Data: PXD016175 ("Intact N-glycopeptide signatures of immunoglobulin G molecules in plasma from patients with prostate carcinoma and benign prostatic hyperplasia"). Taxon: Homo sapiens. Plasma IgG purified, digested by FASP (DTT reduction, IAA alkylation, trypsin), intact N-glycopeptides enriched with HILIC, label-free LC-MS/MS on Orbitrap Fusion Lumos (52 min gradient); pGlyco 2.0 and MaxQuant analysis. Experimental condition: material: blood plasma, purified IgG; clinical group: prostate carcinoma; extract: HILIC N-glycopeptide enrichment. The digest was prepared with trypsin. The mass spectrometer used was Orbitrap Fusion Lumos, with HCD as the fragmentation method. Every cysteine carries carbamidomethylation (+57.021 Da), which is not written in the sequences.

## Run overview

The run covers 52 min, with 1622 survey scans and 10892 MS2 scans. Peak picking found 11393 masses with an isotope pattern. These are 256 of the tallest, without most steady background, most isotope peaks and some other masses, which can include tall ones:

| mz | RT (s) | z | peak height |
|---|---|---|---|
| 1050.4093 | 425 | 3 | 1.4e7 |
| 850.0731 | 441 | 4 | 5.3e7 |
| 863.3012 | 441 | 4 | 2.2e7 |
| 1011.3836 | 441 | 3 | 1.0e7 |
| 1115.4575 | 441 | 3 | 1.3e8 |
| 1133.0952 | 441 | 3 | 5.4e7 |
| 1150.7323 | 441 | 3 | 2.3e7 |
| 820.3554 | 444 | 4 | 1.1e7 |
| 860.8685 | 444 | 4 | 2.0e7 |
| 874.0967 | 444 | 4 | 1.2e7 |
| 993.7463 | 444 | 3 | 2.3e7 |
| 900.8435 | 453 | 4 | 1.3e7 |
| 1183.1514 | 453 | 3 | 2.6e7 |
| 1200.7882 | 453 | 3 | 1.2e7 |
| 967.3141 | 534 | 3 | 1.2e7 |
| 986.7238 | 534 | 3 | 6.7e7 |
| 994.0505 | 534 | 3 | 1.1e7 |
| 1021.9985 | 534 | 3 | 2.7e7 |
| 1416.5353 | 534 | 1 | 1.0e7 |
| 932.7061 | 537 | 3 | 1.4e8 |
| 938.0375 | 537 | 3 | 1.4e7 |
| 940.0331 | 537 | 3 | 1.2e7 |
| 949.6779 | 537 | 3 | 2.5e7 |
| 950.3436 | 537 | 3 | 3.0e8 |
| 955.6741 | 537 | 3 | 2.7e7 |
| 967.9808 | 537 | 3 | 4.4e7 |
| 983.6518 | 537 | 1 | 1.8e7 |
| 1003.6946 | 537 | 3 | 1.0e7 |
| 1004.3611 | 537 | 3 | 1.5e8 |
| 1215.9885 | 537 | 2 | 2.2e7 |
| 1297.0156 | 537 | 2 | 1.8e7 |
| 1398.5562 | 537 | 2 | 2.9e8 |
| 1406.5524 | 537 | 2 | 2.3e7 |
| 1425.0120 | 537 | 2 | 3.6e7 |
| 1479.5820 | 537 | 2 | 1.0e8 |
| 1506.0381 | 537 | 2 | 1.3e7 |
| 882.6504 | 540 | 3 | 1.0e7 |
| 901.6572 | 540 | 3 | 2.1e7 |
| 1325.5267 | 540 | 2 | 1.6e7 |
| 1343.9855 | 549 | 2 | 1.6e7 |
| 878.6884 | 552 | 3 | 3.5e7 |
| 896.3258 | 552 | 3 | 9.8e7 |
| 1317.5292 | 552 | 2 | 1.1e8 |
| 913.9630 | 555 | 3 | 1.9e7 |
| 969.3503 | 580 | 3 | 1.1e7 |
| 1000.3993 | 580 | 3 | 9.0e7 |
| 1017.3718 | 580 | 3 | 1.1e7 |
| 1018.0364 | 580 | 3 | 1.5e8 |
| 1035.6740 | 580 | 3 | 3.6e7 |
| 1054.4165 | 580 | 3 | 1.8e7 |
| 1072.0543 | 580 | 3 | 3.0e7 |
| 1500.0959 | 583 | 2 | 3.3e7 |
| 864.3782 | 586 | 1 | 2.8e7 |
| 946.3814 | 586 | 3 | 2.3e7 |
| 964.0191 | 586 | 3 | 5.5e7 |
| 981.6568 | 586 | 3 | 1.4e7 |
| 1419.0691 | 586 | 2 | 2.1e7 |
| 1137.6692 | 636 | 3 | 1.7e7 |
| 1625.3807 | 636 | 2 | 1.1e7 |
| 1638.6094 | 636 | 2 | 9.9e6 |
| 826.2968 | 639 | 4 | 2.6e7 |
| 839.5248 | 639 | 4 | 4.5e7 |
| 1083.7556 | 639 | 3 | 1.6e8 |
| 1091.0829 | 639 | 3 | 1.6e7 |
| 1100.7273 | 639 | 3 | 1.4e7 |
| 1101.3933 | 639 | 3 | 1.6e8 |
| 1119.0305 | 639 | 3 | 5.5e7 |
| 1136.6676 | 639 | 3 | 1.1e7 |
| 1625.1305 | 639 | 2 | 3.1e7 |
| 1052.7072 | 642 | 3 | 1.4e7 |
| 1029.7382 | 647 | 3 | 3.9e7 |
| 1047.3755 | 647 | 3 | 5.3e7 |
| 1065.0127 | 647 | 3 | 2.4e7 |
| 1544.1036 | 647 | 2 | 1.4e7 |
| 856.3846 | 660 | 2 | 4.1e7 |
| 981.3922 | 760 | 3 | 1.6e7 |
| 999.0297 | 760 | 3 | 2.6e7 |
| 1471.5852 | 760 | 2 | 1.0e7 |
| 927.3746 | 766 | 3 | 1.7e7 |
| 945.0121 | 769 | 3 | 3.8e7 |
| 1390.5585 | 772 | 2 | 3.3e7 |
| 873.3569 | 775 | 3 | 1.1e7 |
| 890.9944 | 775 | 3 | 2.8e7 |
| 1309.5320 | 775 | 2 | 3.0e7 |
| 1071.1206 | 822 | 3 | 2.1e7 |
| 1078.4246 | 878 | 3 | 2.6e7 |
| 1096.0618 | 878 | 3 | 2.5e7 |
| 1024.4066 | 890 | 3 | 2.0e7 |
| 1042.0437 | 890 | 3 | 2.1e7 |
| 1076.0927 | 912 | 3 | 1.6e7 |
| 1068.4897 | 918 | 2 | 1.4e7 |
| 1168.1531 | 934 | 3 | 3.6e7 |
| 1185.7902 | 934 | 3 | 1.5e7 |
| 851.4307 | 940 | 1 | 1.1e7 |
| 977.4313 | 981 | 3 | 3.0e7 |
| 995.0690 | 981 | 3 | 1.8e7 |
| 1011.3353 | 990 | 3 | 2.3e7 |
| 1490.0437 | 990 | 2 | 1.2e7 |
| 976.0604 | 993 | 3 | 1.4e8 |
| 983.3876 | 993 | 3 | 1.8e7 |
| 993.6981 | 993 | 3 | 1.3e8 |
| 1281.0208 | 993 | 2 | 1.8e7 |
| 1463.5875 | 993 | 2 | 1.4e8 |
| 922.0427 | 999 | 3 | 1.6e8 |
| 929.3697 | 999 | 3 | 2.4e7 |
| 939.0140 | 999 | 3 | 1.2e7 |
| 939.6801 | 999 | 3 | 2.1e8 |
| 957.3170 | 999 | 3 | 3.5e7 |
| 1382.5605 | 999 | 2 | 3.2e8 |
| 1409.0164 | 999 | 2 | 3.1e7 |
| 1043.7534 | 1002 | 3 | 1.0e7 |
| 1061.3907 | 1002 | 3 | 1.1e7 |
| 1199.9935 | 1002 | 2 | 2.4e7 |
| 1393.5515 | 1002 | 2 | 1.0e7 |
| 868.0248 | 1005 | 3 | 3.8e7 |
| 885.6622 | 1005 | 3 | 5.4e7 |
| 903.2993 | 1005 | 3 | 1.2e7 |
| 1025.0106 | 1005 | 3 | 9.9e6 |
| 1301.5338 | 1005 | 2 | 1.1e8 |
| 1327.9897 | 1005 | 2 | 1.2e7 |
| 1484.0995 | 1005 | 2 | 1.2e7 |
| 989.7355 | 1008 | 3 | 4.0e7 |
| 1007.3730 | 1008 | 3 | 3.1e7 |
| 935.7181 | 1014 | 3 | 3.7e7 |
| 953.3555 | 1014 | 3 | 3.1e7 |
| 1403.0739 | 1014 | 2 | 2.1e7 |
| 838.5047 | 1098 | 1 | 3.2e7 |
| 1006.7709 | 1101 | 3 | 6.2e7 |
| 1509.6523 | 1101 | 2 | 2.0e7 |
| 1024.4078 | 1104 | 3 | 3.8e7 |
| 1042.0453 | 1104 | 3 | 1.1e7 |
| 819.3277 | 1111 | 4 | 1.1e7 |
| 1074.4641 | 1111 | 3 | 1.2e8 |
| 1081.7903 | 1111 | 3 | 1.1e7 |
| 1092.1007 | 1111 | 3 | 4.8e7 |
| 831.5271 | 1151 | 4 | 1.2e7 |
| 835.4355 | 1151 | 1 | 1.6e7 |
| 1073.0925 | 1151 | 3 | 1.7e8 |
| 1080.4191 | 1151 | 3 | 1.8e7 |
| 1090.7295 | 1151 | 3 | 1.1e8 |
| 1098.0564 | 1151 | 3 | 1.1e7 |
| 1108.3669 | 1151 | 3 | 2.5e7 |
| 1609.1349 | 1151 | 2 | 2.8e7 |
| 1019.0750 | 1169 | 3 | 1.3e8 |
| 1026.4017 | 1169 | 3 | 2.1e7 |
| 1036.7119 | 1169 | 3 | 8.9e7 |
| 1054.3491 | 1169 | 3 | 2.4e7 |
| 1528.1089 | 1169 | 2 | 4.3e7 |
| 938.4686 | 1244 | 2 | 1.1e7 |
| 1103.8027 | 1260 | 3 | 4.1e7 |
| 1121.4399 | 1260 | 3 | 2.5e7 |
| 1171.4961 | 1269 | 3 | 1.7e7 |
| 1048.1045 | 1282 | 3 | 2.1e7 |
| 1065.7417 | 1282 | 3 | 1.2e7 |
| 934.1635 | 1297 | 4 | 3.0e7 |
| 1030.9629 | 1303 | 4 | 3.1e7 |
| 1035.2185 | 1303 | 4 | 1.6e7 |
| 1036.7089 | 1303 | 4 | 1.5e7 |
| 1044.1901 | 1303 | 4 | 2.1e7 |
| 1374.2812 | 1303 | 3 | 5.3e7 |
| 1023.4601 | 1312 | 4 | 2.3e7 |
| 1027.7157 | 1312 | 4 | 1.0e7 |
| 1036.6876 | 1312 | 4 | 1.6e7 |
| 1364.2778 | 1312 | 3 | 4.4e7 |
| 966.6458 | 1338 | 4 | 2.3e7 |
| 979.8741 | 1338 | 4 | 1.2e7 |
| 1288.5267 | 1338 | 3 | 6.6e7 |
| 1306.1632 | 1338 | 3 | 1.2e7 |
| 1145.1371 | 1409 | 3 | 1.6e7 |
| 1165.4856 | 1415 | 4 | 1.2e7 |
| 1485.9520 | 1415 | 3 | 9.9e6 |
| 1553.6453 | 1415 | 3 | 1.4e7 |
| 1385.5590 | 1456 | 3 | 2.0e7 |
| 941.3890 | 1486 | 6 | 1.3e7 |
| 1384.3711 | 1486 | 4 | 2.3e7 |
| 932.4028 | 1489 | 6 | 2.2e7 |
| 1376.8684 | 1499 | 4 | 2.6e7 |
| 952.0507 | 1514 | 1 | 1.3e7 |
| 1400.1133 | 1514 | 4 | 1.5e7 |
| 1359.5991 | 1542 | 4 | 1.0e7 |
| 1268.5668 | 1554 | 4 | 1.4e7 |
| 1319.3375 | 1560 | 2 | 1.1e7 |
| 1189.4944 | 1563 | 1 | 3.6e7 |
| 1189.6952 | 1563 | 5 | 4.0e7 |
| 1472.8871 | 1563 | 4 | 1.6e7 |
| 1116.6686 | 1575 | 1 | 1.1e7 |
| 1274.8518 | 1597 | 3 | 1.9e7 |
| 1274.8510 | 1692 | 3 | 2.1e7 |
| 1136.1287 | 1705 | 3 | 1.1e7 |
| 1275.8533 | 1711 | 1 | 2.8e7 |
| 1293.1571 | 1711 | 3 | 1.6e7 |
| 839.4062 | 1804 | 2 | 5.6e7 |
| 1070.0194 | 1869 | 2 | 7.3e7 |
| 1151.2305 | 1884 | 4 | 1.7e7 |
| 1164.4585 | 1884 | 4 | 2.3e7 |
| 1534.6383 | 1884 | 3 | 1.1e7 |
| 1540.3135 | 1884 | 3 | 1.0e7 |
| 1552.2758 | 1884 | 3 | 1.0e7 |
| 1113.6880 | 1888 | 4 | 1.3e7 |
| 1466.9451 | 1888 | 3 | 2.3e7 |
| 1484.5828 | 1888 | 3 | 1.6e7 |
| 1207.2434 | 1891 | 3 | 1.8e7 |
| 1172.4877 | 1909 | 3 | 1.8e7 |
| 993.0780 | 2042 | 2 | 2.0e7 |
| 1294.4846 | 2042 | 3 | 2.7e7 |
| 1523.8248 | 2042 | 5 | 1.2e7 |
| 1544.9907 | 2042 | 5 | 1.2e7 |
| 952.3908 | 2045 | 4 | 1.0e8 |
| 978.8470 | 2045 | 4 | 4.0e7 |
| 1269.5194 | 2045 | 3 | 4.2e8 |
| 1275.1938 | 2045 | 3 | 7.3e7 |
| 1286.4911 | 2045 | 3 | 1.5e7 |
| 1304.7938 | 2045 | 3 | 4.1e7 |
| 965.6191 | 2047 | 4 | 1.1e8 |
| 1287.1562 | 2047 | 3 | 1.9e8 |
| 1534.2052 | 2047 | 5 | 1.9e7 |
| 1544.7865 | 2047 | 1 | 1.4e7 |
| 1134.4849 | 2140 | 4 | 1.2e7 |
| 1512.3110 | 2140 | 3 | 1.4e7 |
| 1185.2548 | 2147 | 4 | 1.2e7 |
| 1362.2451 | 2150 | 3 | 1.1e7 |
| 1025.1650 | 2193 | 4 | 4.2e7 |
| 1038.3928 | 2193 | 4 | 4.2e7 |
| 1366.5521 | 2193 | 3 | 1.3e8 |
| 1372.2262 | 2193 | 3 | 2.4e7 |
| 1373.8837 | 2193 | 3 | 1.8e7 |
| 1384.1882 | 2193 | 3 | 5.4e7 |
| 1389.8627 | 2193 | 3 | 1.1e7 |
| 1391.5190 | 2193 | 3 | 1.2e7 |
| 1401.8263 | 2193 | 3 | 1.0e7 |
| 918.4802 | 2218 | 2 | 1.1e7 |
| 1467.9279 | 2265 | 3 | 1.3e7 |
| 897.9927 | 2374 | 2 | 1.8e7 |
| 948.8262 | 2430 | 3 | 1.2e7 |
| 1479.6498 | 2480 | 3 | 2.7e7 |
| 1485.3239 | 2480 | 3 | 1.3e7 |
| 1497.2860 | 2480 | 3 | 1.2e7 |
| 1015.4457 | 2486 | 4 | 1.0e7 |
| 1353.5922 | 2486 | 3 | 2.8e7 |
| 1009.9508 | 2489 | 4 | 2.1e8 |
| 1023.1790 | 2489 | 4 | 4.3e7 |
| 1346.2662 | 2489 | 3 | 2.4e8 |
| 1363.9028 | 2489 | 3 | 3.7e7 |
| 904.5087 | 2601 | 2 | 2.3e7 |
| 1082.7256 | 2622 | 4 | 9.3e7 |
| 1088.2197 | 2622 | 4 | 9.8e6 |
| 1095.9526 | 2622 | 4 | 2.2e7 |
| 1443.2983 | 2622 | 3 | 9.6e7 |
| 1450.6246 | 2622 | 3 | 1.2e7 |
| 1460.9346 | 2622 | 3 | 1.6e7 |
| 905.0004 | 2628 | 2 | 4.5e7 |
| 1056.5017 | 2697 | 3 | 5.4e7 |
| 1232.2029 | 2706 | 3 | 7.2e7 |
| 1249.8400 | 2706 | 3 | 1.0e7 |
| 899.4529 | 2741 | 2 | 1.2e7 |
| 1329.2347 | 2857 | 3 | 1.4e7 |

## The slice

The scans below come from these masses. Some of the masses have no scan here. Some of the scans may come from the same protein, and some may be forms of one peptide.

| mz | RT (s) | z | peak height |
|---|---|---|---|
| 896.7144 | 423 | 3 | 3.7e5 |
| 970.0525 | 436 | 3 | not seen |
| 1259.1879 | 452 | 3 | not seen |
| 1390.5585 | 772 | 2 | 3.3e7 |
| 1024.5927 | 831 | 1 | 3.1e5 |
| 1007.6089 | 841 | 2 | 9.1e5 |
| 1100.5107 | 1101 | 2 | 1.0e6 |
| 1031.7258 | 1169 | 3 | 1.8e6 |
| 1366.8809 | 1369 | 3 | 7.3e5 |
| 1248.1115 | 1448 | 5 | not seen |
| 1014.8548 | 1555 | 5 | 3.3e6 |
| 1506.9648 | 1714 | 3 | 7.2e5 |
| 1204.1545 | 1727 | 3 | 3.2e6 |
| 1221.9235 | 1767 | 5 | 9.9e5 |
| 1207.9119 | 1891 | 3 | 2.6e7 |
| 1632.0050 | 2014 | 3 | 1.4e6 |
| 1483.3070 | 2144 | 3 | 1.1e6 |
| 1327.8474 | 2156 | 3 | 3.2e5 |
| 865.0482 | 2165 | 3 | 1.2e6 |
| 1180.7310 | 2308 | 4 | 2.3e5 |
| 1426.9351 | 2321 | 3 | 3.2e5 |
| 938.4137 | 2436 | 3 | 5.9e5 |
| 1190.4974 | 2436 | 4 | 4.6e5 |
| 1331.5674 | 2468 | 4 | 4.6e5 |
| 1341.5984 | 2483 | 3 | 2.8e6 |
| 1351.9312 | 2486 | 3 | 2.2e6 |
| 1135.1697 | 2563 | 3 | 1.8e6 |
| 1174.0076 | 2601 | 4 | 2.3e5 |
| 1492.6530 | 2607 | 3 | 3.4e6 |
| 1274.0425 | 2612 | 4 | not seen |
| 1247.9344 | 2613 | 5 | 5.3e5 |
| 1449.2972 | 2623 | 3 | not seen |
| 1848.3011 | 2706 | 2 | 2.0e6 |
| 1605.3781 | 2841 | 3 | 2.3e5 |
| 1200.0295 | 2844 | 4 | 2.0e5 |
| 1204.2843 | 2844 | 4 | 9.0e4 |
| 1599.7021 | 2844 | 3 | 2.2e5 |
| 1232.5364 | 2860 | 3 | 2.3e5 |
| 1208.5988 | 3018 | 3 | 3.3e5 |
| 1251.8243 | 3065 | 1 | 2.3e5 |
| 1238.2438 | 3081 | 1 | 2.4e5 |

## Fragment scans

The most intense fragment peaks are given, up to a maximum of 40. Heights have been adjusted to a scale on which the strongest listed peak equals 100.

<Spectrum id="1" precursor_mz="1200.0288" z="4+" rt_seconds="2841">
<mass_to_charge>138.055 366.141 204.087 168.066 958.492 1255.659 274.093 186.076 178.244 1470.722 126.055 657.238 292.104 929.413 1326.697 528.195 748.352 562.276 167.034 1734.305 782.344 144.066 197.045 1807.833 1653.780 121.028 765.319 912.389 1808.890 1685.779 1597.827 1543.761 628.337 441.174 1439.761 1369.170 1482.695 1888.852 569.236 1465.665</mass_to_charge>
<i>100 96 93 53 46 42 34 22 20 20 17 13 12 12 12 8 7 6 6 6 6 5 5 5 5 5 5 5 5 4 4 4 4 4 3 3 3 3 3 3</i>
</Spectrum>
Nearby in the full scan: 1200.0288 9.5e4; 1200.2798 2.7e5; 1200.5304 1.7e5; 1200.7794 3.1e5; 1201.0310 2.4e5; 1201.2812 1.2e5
Candidates:
- NPNNDQVFPN(HexNAc4Hex5Fuc1NeuAc1)GTLAPSIPIWGGSWR (prob. 90%)
Peak labels: HexNAc fragment oxonium (138.055) | HexHexNAc oxonium (366.141) | HexNAc oxonium (204.087) | HexNAc-2H2O oxonium (168.066) | y8 (958.492) | y11 (1255.659) | NeuAc-H2O oxonium (274.093) | HexNAc-H2O oxonium (186.076) | Y1++ (1470.722) | HexHexNAcNeuAc oxonium (657.238) | NeuAc oxonium (292.104) | b8 (929.413) | y12 (1326.697) | Hex2HexNAc oxonium (528.195) | y6 (748.352) | y5 (562.276) | Y4++ (1734.305) | b7 (782.344) | HexNAc fragment oxonium (144.066) | b7-NH3 (765.319) | b8-NH3 (912.389) | Y1+Fuc++ (1543.761) | y11++ (628.337) | internal PNND (441.174) | Y0++ (1369.170) | b14 (1482.695) | internal PNNDQ (569.236) | b14-NH3 (1465.665)

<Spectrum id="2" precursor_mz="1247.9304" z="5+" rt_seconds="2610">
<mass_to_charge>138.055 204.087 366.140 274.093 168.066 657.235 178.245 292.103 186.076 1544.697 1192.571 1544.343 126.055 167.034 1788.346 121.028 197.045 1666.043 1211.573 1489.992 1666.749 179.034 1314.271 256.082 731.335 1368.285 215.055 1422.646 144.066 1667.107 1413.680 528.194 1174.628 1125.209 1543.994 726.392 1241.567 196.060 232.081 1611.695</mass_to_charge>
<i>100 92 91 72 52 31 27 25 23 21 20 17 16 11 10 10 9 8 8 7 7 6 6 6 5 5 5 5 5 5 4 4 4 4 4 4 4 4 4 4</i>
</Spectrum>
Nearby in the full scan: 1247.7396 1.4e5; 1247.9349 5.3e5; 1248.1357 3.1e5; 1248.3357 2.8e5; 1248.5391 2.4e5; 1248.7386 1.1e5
Candidates: unidentified

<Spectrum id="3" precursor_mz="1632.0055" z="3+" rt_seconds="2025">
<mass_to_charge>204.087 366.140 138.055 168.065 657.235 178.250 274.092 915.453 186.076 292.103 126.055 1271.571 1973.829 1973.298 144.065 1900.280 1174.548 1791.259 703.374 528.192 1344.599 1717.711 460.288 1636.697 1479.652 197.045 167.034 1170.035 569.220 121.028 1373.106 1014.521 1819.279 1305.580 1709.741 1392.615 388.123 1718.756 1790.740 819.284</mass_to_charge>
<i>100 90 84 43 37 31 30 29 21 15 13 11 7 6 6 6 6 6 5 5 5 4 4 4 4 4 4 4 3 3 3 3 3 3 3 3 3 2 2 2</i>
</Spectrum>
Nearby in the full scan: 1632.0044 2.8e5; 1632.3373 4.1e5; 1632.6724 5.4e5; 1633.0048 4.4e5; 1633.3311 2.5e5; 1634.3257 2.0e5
Candidates:
- GLTFQQN(HexNAc5Hex5Fuc1NeuAc2)ASSMCVPDQDTAIR via the M+1 peak (prob. 90%)
Peak labels: HexNAc oxonium (204.087) | HexHexNAc oxonium (366.140) | HexNAc fragment oxonium (138.055) | HexNAc-2H2O oxonium (168.065) | HexHexNAcNeuAc oxonium (657.235) | NeuAc-H2O oxonium (274.092) | y8 (915.453) | HexNAc-H2O oxonium (186.076) | NeuAc oxonium (292.103) | Y1++ (1271.571) | HexNAc fragment oxonium (144.065) | y10 (1174.548) | y6 (703.374) | Hex2HexNAc oxonium (528.192) | Y1+Fuc++ (1344.599) | y4 (460.288) | b15 (1636.697) | y13 (1479.652) | Y0++ (1170.035) | Y2++ (1373.106) | y9 (1014.521) | y11 (1305.580) | y12 (1392.615)

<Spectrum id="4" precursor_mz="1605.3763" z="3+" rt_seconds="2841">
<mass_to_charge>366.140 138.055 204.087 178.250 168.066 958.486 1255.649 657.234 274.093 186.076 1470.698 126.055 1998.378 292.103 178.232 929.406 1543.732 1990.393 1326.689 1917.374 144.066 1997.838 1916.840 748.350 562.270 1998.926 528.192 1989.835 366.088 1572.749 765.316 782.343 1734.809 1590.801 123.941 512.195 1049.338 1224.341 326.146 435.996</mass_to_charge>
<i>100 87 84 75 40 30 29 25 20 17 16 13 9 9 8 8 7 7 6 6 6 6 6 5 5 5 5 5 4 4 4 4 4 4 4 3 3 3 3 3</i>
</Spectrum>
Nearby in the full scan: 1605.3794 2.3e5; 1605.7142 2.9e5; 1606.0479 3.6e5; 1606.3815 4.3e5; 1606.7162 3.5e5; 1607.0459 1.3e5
Candidates:
- NPNNDQVFPNGTLAPSIPIWGGSWR with an N-glycan of about 2077 Da, composition not settled (prob. 90%)
Peak labels: HexHexNAc oxonium (366.140) | HexNAc fragment oxonium (138.055) | HexNAc oxonium (204.087) | HexNAc-2H2O oxonium (168.066) | y8 (958.486) | y11 (1255.649) | HexNAc-H2O oxonium (186.076) | Y1++ (1470.698) | b8 (929.406) | Y1+Fuc++ (1543.732) | y12 (1326.689) | HexNAc fragment oxonium (144.066) | y6 (748.350) | y5 (562.270) | Hex2HexNAc oxonium (528.192) | b7-NH3 (765.316) | b7 (782.343) | HexHexNAcFuc oxonium (512.195) | b3 (326.146)

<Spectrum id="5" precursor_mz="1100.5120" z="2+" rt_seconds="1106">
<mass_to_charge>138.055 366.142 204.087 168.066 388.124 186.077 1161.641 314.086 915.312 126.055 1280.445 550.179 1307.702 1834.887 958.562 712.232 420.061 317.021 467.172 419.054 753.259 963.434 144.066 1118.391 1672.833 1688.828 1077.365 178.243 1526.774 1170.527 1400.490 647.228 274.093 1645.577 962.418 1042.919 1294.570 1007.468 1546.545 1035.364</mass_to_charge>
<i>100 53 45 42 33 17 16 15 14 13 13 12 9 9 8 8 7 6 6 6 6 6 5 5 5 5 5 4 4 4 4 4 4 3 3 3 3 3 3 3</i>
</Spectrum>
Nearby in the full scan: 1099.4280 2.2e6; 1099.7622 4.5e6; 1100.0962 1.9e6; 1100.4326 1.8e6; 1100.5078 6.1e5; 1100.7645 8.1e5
Candidates: not identified

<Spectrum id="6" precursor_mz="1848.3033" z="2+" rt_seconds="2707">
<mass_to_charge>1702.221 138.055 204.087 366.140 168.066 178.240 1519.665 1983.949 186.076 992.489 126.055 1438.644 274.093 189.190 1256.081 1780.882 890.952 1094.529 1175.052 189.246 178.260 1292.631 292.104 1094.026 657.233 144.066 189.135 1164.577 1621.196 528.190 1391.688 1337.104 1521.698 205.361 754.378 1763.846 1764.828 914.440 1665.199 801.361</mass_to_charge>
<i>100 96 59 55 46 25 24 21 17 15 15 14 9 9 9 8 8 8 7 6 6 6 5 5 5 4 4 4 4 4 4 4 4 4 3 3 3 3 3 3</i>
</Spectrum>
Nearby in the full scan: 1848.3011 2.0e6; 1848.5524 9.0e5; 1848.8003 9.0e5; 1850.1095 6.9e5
Candidates:
- DLQSLEDILHQVEN(HexNAc4Hex5NeuAc1)K via the M+1 peak (prob. 90%)
Peak labels: HexNAc fragment oxonium (138.055) | HexNAc oxonium (204.087) | HexHexNAc oxonium (366.140) | HexNAc-2H2O oxonium (168.066) | Y1 (1983.949) | HexNAc-H2O oxonium (186.076) | Y1++ (992.489) | NeuAc-H2O oxonium (274.093) | Y4++ (1256.081) | Y0 (1780.882) | Y0++ (890.952) | Y2++ iso1 (1094.529) | Y3++ (1175.052) | b11 (1292.631) | NeuAc oxonium (292.104) | Y2++ (1094.026) | HexHexNAcNeuAc oxonium (657.233) | HexNAc fragment oxonium (144.066) | b10 (1164.577) | Hex2HexNAc oxonium (528.190) | Y5++ (1337.104) | y6 (754.378) | b8 (914.440) | b7 (801.361)

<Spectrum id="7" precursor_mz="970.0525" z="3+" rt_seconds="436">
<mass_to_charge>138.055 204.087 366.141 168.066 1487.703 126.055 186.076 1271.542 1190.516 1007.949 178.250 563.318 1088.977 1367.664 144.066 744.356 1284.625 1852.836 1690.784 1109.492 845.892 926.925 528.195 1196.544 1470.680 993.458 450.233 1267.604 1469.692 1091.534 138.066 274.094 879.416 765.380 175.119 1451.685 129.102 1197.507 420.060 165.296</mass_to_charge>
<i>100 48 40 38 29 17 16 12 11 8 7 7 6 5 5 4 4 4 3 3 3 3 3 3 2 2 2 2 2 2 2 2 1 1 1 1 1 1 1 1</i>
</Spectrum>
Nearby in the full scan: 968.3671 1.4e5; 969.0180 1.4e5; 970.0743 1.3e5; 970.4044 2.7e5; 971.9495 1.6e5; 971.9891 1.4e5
Candidates:
- NNSDISSTR plus an N-glycan near 1915 Da; its composition is open (prob. 90%)
Peak labels: HexNAc fragment oxonium (138.055) | HexNAc oxonium (204.087) | HexHexNAc oxonium (366.141) | HexNAc-2H2O oxonium (168.066) | HexNAc-H2O oxonium (186.076) | y5 (563.318) | HexNAc fragment oxonium (144.066) | Hex2HexNAc oxonium (528.195) | Y1 (1196.544) | Y0 (993.458) | y4 (450.233) | y8 (879.416) | y7 (765.380) | y1 (175.119)

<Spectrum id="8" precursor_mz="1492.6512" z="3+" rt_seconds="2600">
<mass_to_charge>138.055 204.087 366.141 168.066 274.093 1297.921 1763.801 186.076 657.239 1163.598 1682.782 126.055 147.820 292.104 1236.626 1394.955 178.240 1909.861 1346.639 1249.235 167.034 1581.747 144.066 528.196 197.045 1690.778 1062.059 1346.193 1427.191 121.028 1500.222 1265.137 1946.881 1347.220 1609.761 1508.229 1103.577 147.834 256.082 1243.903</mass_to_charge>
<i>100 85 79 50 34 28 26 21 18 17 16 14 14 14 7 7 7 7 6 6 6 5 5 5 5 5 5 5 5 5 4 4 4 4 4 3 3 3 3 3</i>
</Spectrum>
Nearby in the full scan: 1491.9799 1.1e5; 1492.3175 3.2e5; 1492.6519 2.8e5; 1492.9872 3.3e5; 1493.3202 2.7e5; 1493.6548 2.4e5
Candidates: no confident match

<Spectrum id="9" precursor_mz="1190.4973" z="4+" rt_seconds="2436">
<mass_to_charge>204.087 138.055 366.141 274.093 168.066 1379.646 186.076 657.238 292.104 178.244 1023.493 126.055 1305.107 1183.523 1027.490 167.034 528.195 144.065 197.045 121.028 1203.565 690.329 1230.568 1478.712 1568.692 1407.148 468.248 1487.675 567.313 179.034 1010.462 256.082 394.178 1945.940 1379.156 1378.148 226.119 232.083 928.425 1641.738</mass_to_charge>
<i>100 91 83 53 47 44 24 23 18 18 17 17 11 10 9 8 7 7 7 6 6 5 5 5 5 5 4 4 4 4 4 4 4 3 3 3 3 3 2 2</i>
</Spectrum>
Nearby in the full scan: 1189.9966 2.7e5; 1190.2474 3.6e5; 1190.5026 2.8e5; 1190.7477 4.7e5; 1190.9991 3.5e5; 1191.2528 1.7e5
Candidates:
- N(HexNAc4Hex5Fuc1NeuAc2)VSCPQLEVPVCPSGFQLSCK via the M+2 peak (prob. 90%)
Peak labels: HexNAc oxonium (204.087) | HexNAc fragment oxonium (138.055) | HexHexNAc oxonium (366.141) | NeuAc-H2O oxonium (274.093) | HexNAc-2H2O oxonium (168.066) | y12 (1379.646) | HexNAc-H2O oxonium (186.076) | HexHexNAcNeuAc oxonium (657.238) | NeuAc oxonium (292.104) | y9 (1023.493) | Y1++ (1305.107) | y10 (1183.523) | b9 (1027.490) | Hex2HexNAc oxonium (528.195) | HexNAc fragment oxonium (144.065) | Y0++ (1203.565) | y12++ (690.329) | y13 (1478.712) | Y4++ (1568.692) | internal PQLE (468.248) | Y3++ (1487.675) | internal PQLEV (567.313) | b9-NH3 (1010.462) | y3 (394.178) | y17 (1945.940) | Y1+Fuc++ (1378.148) | internal PQ (226.119) | b8 (928.425)

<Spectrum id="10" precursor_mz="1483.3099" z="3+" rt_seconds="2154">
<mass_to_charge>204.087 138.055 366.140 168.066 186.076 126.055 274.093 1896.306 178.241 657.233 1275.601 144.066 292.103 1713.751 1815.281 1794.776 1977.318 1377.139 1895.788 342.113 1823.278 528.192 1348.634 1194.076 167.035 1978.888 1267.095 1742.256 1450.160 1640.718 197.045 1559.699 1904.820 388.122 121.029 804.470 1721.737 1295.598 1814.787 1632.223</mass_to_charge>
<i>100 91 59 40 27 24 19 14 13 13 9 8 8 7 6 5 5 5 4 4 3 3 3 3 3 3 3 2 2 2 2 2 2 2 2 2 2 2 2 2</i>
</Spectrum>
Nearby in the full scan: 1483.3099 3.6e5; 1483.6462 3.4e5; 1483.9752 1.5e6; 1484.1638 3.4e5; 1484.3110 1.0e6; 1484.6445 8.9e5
Candidates: no confident match

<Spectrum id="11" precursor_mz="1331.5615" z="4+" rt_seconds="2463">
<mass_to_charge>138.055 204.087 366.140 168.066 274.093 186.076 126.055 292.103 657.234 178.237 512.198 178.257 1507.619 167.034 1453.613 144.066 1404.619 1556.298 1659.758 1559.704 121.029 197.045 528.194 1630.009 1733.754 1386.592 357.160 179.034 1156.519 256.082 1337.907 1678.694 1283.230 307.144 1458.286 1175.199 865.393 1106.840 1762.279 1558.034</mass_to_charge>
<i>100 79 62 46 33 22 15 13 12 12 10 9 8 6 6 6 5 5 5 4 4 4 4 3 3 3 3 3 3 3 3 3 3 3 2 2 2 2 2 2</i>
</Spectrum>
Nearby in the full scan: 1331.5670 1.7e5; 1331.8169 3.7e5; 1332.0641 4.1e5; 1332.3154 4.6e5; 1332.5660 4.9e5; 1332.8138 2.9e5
Candidates: not identified

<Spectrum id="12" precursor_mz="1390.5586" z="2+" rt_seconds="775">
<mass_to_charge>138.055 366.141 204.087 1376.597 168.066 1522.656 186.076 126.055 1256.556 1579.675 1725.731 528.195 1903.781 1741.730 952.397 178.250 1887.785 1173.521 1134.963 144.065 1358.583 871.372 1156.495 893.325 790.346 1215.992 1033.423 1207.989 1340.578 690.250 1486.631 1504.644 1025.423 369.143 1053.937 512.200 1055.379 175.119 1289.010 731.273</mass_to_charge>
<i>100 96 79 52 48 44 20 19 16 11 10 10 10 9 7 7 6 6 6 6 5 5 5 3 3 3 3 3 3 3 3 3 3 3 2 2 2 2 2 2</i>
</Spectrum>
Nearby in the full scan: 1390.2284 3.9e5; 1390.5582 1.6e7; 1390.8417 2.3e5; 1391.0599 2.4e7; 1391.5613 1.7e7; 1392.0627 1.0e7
Candidates: unknown

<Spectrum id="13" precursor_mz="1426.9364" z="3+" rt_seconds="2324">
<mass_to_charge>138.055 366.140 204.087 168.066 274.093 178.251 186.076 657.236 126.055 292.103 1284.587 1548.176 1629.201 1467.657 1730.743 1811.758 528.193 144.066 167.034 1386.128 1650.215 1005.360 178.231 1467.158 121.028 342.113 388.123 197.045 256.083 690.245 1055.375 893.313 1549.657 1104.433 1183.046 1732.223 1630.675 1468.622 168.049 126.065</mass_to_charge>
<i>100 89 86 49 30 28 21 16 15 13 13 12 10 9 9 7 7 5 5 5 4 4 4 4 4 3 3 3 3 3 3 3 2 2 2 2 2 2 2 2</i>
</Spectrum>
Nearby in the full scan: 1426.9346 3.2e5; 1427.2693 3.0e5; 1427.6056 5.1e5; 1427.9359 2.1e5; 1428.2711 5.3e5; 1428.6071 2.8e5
Candidates: unassigned

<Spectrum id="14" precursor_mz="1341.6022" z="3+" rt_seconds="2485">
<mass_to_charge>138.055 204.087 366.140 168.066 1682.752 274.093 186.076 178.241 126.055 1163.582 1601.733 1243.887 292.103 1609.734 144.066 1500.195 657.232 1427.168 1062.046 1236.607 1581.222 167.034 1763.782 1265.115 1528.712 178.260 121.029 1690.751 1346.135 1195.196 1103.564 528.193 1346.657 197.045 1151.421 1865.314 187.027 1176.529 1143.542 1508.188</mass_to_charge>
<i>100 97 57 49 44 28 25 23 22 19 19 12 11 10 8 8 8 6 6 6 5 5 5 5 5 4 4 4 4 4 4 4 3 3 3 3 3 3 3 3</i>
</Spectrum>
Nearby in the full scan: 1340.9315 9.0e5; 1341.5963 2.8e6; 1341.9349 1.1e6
Candidates: none found

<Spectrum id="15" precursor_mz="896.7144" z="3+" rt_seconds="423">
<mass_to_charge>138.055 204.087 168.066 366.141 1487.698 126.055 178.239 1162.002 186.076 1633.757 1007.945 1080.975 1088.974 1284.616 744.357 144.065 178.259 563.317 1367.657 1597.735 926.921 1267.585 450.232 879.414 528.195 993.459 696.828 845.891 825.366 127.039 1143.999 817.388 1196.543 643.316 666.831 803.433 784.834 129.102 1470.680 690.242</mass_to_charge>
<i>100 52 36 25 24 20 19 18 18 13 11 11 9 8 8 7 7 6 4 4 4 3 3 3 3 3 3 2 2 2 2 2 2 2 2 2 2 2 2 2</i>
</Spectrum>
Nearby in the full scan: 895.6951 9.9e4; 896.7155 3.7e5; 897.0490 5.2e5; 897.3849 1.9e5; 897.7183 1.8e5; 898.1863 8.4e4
Candidates:
- YKN(HexNAc3Hex4Fuc1)NSDISSTR (prob. 90%)
Peak labels: HexNAc fragment oxonium (138.055) | HexNAc oxonium (204.087) | HexNAc-2H2O oxonium (168.066) | HexHexNAc oxonium (366.141) | Y1 (1487.698) | HexNAc-H2O oxonium (186.076) | Y1+Fuc (1633.757) | Y4++ (1007.945) | Y5++ (1088.974) | Y0 (1284.616) | Y1++ (744.357) | HexNAc fragment oxonium (144.065) | y5 (563.317) | Y3++ (926.921) | y4 (450.232) | y8 (879.414) | Hex2HexNAc oxonium (528.195) | y9 (993.459) | Y2++ (845.891) | b7-H2O (817.388)

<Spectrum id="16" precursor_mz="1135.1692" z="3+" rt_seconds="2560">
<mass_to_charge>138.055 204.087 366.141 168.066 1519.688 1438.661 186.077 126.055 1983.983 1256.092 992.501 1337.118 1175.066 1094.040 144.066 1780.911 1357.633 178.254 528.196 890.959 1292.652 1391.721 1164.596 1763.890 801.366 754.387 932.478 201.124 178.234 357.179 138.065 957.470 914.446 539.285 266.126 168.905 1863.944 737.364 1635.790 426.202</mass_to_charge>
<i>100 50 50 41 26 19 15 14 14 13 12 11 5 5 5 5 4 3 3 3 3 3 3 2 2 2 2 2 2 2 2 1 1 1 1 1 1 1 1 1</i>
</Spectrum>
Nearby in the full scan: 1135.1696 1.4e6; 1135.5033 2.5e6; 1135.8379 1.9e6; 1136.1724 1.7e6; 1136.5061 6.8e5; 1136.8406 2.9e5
Candidates:
- DLQSLEDILHQVEN(HexNAc4Hex5)K (prob. 90%)
Peak labels: HexNAc fragment oxonium (138.055) | HexNAc oxonium (204.087) | HexHexNAc oxonium (366.141) | HexNAc-2H2O oxonium (168.066) | HexNAc-H2O oxonium (186.077) | Y1 (1983.983) | Y4++ (1256.092) | Y1++ (992.501) | Y5++ (1337.118) | Y3++ (1175.066) | Y2++ (1094.040) | HexNAc fragment oxonium (144.066) | Y0 (1780.911) | Hex2HexNAc oxonium (528.196) | Y0++ (890.959) | b11 (1292.652) | b12 (1391.721) | b10 (1164.596) | b7 (801.366) | y6 (754.387) | a2 (201.124) | b3 (357.179) | b8 (914.446) | b5-H2O (539.285) | internal HQ (266.126) | y6-NH3 (737.364) | b4-H2O (426.202)

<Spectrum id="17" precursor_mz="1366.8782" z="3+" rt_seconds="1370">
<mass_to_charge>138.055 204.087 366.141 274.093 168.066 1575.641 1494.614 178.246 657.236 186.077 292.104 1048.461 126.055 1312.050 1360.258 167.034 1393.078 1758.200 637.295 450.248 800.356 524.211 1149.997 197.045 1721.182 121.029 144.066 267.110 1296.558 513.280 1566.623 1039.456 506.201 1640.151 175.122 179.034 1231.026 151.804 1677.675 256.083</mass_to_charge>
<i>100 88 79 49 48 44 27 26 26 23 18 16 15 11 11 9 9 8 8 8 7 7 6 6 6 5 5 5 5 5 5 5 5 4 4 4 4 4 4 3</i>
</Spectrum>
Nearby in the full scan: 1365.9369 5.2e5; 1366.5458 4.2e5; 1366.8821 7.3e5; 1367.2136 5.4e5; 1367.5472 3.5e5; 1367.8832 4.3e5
Candidates:
- EHEGAIYPDN(HexNAc4Hex5NeuAc2)TTDFQR via the M+1 peak (prob. 90%)
Peak labels: HexNAc fragment oxonium (138.055) | HexNAc oxonium (204.087) | HexHexNAc oxonium (366.141) | NeuAc-H2O oxonium (274.093) | HexNAc-2H2O oxonium (168.066) | HexHexNAcNeuAc oxonium (657.236) | HexNAc-H2O oxonium (186.077) | NeuAc oxonium (292.104) | Y1++ (1048.461) | Y4++ (1312.050) | Y5++ (1393.078) | b6 (637.295) | y3 (450.248) | b7 (800.356) | b5 (524.211) | Y2++ (1149.997) | HexNAc fragment oxonium (144.066) | b2 (267.110) | b5-H2O (506.201) | y1 (175.122) | Y3++ (1231.026)

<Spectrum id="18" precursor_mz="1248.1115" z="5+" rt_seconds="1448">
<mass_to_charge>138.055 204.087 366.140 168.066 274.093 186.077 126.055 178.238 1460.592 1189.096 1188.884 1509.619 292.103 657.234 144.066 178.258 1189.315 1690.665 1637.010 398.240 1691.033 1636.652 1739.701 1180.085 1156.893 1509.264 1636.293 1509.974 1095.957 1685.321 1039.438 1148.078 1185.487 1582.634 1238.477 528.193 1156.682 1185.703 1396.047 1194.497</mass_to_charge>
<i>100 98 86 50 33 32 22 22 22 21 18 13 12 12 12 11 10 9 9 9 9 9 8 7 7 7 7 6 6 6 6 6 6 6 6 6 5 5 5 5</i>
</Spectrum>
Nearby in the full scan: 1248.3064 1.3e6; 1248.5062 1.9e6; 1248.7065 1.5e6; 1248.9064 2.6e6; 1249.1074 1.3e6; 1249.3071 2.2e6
Candidates: unidentified

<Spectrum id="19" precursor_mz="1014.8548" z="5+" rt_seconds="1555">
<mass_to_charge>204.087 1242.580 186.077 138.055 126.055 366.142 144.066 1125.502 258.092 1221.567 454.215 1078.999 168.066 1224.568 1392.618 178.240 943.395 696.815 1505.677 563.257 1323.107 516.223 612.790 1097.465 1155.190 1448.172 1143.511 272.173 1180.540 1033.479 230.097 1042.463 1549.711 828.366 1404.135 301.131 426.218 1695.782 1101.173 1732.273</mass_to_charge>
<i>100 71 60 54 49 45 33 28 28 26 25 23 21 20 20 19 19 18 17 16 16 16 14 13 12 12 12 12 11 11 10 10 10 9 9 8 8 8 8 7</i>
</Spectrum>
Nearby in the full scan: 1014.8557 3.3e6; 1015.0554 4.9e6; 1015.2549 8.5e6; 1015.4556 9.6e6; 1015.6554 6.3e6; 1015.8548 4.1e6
Candidates: unknown

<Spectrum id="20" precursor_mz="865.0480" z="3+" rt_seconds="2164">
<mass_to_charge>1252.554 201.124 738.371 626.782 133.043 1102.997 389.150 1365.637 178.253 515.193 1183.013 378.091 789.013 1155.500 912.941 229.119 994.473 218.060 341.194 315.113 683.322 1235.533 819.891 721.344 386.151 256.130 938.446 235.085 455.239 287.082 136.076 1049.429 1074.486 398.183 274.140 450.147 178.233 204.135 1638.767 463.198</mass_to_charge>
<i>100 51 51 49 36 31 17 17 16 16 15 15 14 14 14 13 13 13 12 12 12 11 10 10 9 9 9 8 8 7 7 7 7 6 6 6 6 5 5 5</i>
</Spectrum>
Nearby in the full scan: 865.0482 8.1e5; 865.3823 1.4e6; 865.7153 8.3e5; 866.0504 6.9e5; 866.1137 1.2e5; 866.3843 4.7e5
Candidates:
- DLCGCYSVSSVLPGCAEPWNHGK (prob. 99%)
Peak labels: y11 (1252.554) | a2 (201.124) | y6 (738.371) | y11++ (626.782) | C(cam) immonium (133.043) | y20++ (1102.997) | b3 (389.150) | y12 (1365.637) | internal PGCAE (515.193) | y21++ (1183.013) | internal CGC (378.091) | y21+++ (789.013) | y10 (1155.500) | y17++ (912.941) | b2 (229.119) | y18++ (994.473) | internal CG (218.060) | y3 (341.194) | internal PGC (315.113) | y12++ (683.322) | y11-NH3 (1235.533) | y15++ (819.891) | y6-NH3 (721.344) | internal PGCA (386.151) | internal SVS-H2O (256.130) | y8 (938.446) | y4 (455.239) | Y immonium (136.076) | y19++ (1074.486) | internal PWN (398.183) | internal SVS (274.140) | y2 (204.135) | y15 (1638.767)

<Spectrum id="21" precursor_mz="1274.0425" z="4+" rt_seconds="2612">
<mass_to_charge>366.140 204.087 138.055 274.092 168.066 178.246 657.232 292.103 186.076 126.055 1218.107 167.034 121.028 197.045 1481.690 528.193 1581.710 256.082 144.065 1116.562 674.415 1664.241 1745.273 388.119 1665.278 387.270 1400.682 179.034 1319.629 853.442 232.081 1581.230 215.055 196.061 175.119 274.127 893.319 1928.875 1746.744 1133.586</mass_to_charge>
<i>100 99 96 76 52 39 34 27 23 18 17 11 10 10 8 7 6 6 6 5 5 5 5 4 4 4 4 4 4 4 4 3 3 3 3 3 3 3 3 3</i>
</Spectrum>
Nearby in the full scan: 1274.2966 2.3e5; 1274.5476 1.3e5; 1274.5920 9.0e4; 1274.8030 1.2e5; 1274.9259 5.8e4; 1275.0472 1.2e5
Candidates:
- LDAPTNLQFVNETDSTVLVR plus an N-glycan near 2861 Da; its composition is open (prob. 90%)
Peak labels: HexHexNAc oxonium (366.140) | HexNAc oxonium (204.087) | HexNAc fragment oxonium (138.055) | NeuAc-H2O oxonium (274.092) | HexNAc-2H2O oxonium (168.066) | HexHexNAcNeuAc oxonium (657.232) | NeuAc oxonium (292.103) | HexNAc-H2O oxonium (186.076) | Y1++ (1218.107) | Y4++ (1481.690) | Hex2HexNAc oxonium (528.193) | HexNAc fragment oxonium (144.065) | y10-NH3 (1116.562) | y6 (674.415) | y3 (387.270) | Y3++ (1400.682) | b8 (853.442) | y1 (175.119) | y10 (1133.586)

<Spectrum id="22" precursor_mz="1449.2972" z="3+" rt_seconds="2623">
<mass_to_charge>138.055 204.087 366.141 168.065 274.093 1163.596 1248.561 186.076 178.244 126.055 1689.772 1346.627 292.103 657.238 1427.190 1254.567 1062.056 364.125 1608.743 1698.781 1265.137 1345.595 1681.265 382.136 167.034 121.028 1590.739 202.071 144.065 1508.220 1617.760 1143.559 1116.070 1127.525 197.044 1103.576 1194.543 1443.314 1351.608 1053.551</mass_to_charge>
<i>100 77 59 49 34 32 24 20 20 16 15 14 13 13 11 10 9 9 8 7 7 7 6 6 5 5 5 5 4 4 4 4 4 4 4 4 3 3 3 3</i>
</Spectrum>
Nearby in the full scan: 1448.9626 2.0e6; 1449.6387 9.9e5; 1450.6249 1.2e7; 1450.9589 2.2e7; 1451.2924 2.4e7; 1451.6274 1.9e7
Candidates: not identified

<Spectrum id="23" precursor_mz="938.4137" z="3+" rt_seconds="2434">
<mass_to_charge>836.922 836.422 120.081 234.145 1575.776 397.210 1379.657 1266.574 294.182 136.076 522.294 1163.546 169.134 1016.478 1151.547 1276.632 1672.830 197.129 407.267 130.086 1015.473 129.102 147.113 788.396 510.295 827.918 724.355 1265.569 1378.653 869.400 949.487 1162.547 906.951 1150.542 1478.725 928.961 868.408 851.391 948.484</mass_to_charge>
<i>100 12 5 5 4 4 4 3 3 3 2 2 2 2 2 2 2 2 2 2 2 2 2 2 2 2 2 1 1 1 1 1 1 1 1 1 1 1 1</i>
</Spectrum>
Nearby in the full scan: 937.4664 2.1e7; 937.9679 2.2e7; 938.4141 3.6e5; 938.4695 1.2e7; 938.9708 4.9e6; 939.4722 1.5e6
Candidates:
- GLEPETFQNFDGDHACSVRDDEFK (prob. 60%)
Peak labels: F immonium (120.081) | b4 (397.210) | y2 (294.182) | b10 (1163.546) | b9 (1016.478) | y1-NH3 (130.086) | y1-H2O (129.102) | y1 (147.113)

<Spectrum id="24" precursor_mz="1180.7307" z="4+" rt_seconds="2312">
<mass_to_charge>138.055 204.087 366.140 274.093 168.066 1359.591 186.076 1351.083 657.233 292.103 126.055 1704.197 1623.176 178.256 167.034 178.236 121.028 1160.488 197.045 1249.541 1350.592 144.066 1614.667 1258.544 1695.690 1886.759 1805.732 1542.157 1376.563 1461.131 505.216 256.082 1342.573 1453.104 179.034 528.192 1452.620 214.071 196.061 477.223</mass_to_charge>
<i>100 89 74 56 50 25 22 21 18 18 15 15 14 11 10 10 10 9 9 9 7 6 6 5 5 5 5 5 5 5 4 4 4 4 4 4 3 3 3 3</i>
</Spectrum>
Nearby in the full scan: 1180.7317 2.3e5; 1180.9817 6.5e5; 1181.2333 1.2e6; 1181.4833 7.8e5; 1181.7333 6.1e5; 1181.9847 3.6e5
Candidates: unassigned

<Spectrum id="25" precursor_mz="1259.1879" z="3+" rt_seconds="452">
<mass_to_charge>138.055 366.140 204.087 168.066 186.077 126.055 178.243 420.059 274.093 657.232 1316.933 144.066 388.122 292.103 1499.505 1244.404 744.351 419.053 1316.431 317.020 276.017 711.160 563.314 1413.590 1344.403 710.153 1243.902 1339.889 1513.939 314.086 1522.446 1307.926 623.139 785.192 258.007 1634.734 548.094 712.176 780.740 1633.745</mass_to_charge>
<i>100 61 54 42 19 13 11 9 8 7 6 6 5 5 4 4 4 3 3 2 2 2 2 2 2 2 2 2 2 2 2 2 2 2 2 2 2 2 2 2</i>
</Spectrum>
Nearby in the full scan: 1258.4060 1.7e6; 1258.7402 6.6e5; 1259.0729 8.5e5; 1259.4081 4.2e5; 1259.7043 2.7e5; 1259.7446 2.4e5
Candidates: unidentified

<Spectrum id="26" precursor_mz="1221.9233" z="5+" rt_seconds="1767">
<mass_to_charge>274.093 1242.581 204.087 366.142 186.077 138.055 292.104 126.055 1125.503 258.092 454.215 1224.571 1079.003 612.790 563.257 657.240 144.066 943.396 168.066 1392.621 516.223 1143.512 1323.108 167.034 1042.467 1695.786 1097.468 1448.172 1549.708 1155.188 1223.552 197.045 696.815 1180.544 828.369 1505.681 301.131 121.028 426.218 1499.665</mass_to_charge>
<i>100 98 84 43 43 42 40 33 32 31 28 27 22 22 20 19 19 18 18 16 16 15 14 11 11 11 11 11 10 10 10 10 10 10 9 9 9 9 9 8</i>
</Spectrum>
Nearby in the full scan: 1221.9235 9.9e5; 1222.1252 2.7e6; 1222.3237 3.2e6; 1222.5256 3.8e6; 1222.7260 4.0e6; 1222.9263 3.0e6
Candidates: no reliable match

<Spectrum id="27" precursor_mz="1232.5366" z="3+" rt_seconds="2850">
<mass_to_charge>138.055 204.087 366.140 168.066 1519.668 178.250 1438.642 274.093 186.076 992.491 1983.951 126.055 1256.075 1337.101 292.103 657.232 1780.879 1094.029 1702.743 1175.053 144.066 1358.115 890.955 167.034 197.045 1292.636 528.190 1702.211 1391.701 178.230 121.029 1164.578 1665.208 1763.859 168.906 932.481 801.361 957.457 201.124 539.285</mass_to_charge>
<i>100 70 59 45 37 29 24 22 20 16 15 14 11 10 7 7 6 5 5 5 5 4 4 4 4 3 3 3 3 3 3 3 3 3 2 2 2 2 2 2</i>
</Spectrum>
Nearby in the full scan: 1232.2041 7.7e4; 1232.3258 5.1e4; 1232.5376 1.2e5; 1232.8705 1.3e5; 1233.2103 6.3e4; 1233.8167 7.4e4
Candidates:
- DLQSLEDILHQVEN(HexNAc4Hex5NeuAc1)K via the M+1 peak (prob. 90%)
Peak labels: HexNAc fragment oxonium (138.055) | HexNAc oxonium (204.087) | HexHexNAc oxonium (366.140) | HexNAc-2H2O oxonium (168.066) | NeuAc-H2O oxonium (274.093) | HexNAc-H2O oxonium (186.076) | Y1++ (992.491) | Y1 (1983.951) | Y4++ (1256.075) | Y5++ (1337.101) | NeuAc oxonium (292.103) | HexHexNAcNeuAc oxonium (657.232) | Y0 (1780.879) | Y2++ (1094.029) | Y3++ (1175.053) | HexNAc fragment oxonium (144.066) | Y0++ (890.955) | b11 (1292.636) | Hex2HexNAc oxonium (528.190) | b12 (1391.701) | b10 (1164.578) | b7 (801.361) | a2 (201.124) | b5-H2O (539.285)

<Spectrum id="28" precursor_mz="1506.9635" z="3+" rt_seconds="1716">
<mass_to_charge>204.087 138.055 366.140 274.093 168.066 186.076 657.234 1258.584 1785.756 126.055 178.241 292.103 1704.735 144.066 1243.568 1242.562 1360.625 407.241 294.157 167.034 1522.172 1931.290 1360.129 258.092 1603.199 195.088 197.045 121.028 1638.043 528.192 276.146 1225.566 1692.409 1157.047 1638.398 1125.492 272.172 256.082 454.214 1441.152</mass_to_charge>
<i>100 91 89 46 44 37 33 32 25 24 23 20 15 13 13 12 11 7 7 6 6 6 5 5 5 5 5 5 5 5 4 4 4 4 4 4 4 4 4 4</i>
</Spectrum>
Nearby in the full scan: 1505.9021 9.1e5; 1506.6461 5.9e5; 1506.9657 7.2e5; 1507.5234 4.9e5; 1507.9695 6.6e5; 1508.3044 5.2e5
Candidates: no confident match

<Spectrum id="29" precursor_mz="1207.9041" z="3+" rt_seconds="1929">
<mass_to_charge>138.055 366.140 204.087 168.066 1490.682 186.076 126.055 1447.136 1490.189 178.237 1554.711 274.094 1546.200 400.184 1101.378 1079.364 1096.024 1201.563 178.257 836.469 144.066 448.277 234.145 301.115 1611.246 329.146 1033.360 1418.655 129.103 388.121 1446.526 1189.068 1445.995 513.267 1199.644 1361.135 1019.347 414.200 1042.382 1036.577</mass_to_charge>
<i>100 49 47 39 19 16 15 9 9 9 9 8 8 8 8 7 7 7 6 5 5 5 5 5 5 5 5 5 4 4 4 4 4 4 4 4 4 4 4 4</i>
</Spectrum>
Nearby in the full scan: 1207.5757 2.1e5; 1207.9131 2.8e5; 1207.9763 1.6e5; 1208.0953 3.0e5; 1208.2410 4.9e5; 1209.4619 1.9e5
Candidates:
- VDNALQSGNSQ(deam)ESVTEQDSKDSTYSLSSTLTLSK via the M+1 peak (prob. 90%)
Peak labels: y28++ (1490.682) | y29++ (1554.711) | y29-NH3++ (1546.200) | b4 (400.184) | y20++ (1096.024) | p-H2O+++ (1201.563) | y8 (836.469) | y4 (448.277) | y2 (234.145) | internal DNA (301.115) | y30++ (1611.246) | b3 (329.146) | y26++ (1418.655) | y1-H2O (129.103) | y22++ (1189.068) | b5 (513.267) | y11 (1199.644) | y10 (1036.577)

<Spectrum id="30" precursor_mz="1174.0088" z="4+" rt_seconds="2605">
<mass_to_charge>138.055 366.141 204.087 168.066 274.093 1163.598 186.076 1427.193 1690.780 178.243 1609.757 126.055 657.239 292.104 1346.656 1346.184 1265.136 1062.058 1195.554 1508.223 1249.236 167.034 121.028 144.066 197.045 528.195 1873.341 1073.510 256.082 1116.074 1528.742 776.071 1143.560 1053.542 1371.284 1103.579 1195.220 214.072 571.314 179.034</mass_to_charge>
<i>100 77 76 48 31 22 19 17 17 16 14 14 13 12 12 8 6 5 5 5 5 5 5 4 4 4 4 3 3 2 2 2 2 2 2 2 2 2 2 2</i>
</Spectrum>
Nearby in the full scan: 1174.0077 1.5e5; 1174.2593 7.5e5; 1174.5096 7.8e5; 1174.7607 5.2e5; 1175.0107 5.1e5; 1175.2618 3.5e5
Candidates: unassigned

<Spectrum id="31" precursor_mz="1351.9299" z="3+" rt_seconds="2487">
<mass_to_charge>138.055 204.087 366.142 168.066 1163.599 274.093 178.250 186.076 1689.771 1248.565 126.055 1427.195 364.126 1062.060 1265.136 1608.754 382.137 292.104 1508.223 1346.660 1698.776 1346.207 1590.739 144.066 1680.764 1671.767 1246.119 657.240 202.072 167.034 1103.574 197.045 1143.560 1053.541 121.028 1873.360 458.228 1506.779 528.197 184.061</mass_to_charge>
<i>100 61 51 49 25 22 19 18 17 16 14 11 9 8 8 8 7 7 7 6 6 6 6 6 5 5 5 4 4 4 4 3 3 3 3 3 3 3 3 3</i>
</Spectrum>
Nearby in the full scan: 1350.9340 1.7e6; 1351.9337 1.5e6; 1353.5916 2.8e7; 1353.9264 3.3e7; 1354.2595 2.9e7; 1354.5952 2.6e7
Candidates: not identified

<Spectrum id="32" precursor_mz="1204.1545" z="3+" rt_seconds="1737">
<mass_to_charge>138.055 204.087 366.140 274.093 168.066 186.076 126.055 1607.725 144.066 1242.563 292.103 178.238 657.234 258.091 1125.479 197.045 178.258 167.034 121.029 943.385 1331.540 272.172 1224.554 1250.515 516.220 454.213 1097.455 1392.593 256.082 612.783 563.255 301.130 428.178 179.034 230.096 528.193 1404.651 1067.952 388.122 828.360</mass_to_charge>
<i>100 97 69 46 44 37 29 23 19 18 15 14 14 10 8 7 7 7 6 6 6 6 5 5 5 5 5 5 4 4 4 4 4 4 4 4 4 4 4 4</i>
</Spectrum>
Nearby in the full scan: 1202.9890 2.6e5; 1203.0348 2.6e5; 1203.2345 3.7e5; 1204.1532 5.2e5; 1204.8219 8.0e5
Candidates: no reliable match

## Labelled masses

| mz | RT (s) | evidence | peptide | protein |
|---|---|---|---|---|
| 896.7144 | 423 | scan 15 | YKN(HexNAc3Hex4Fuc1)NSDISSTR | IGHM |
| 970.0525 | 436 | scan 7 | NNSDISSTR carrying about 1915 Da of N-glycan of unsettled composition | IGHM |
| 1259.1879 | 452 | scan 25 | not assigned | - |
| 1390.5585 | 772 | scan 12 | not assigned | - |
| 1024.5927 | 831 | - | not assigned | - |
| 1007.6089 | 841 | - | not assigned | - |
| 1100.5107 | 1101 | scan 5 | not assigned | - |
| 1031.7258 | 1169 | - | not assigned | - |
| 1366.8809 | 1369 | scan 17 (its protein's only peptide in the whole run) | EHEGAIYPDN(HexNAc4Hex5NeuAc2)TTDFQR via the M+1 peak | CP (rests on one peptide) |
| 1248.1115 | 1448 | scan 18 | not assigned | - |
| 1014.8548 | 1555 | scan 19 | not assigned | - |
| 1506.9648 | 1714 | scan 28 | not assigned | - |
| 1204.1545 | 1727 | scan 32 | not assigned | - |
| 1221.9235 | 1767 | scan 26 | not assigned | - |
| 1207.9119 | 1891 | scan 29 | VDNALQSGNSQ(deam)ESVTEQDSKDSTYSLSSTLTLSK via the M+1 peak | Immunoglobulin kappa light chain (P0DOX7) (or a close relative) |
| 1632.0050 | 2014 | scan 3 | GLTFQQN(HexNAc5Hex5Fuc1NeuAc2)ASSMCVPDQDTAIR via the M+1 peak | IGHM (or a close relative) |
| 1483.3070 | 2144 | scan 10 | not assigned | - |
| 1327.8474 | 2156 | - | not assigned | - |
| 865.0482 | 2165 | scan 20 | DLCGCYSVSSVLPGCAEPWNHGK | IGHA1 |
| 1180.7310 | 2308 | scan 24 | not assigned | - |
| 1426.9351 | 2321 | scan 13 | not assigned | - |
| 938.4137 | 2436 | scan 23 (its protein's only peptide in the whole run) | GLEPETFQNFDGDHACSVRDDEFK (uncertain) | DST, if the peptide is right (rests on one peptide) |
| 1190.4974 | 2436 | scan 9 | N(HexNAc4Hex5Fuc1NeuAc2)VSCPQLEVPVCPSGFQLSCK via the M+2 peak | VWF |
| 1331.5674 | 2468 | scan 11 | not assigned | - |
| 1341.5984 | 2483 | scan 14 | not assigned | - |
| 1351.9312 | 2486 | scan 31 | not assigned | - |
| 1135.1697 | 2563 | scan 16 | DLQSLEDILHQVEN(HexNAc4Hex5)K | FGG |
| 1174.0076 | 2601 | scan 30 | not assigned | - |
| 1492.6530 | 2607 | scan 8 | not assigned | - |
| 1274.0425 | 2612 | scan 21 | LDAPTNLQFVNETDSTVLVR with an N-glycan of about 2861 Da, composition not settled | FN1 |
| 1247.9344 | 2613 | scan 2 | not assigned | - |
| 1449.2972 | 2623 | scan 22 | not assigned | - |
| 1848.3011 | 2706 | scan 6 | DLQSLEDILHQVEN(HexNAc4Hex5NeuAc1)K via the M+1 peak | FGG |
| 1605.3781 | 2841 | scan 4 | NPNNDQVFPNGTLAPSIPIWGGSWR, glycosylated (about 2077 Da of glycan, composition uncertain) | FCGBP |
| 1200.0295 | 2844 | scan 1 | NPNNDQVFPN(HexNAc4Hex5Fuc1NeuAc1)GTLAPSIPIWGGSWR | FCGBP |
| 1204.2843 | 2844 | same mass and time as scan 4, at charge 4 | NPNNDQVFPNGTLAPSIPIWGGSWR, glycosylated (about 2077 Da of glycan, composition uncertain) | FCGBP |
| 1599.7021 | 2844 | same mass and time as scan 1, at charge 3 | NPNNDQVFPN(HexNAc4Hex5Fuc1NeuAc1)GTLAPSIPIWGGSWR | FCGBP |
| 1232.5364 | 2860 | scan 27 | DLQSLEDILHQVEN(HexNAc4Hex5NeuAc1)K via the M+1 peak | FGG |
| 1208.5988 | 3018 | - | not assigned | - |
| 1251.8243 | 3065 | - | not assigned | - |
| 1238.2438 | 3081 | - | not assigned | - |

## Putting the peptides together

- Scans 3, 7 and 15: 3 peptides of Immunoglobulin heavy constant mu (IGHM, P01871). These scans cover residues 44-54 and 203-223 of its 474 residues. 1 of the peptides could also come from a close relative.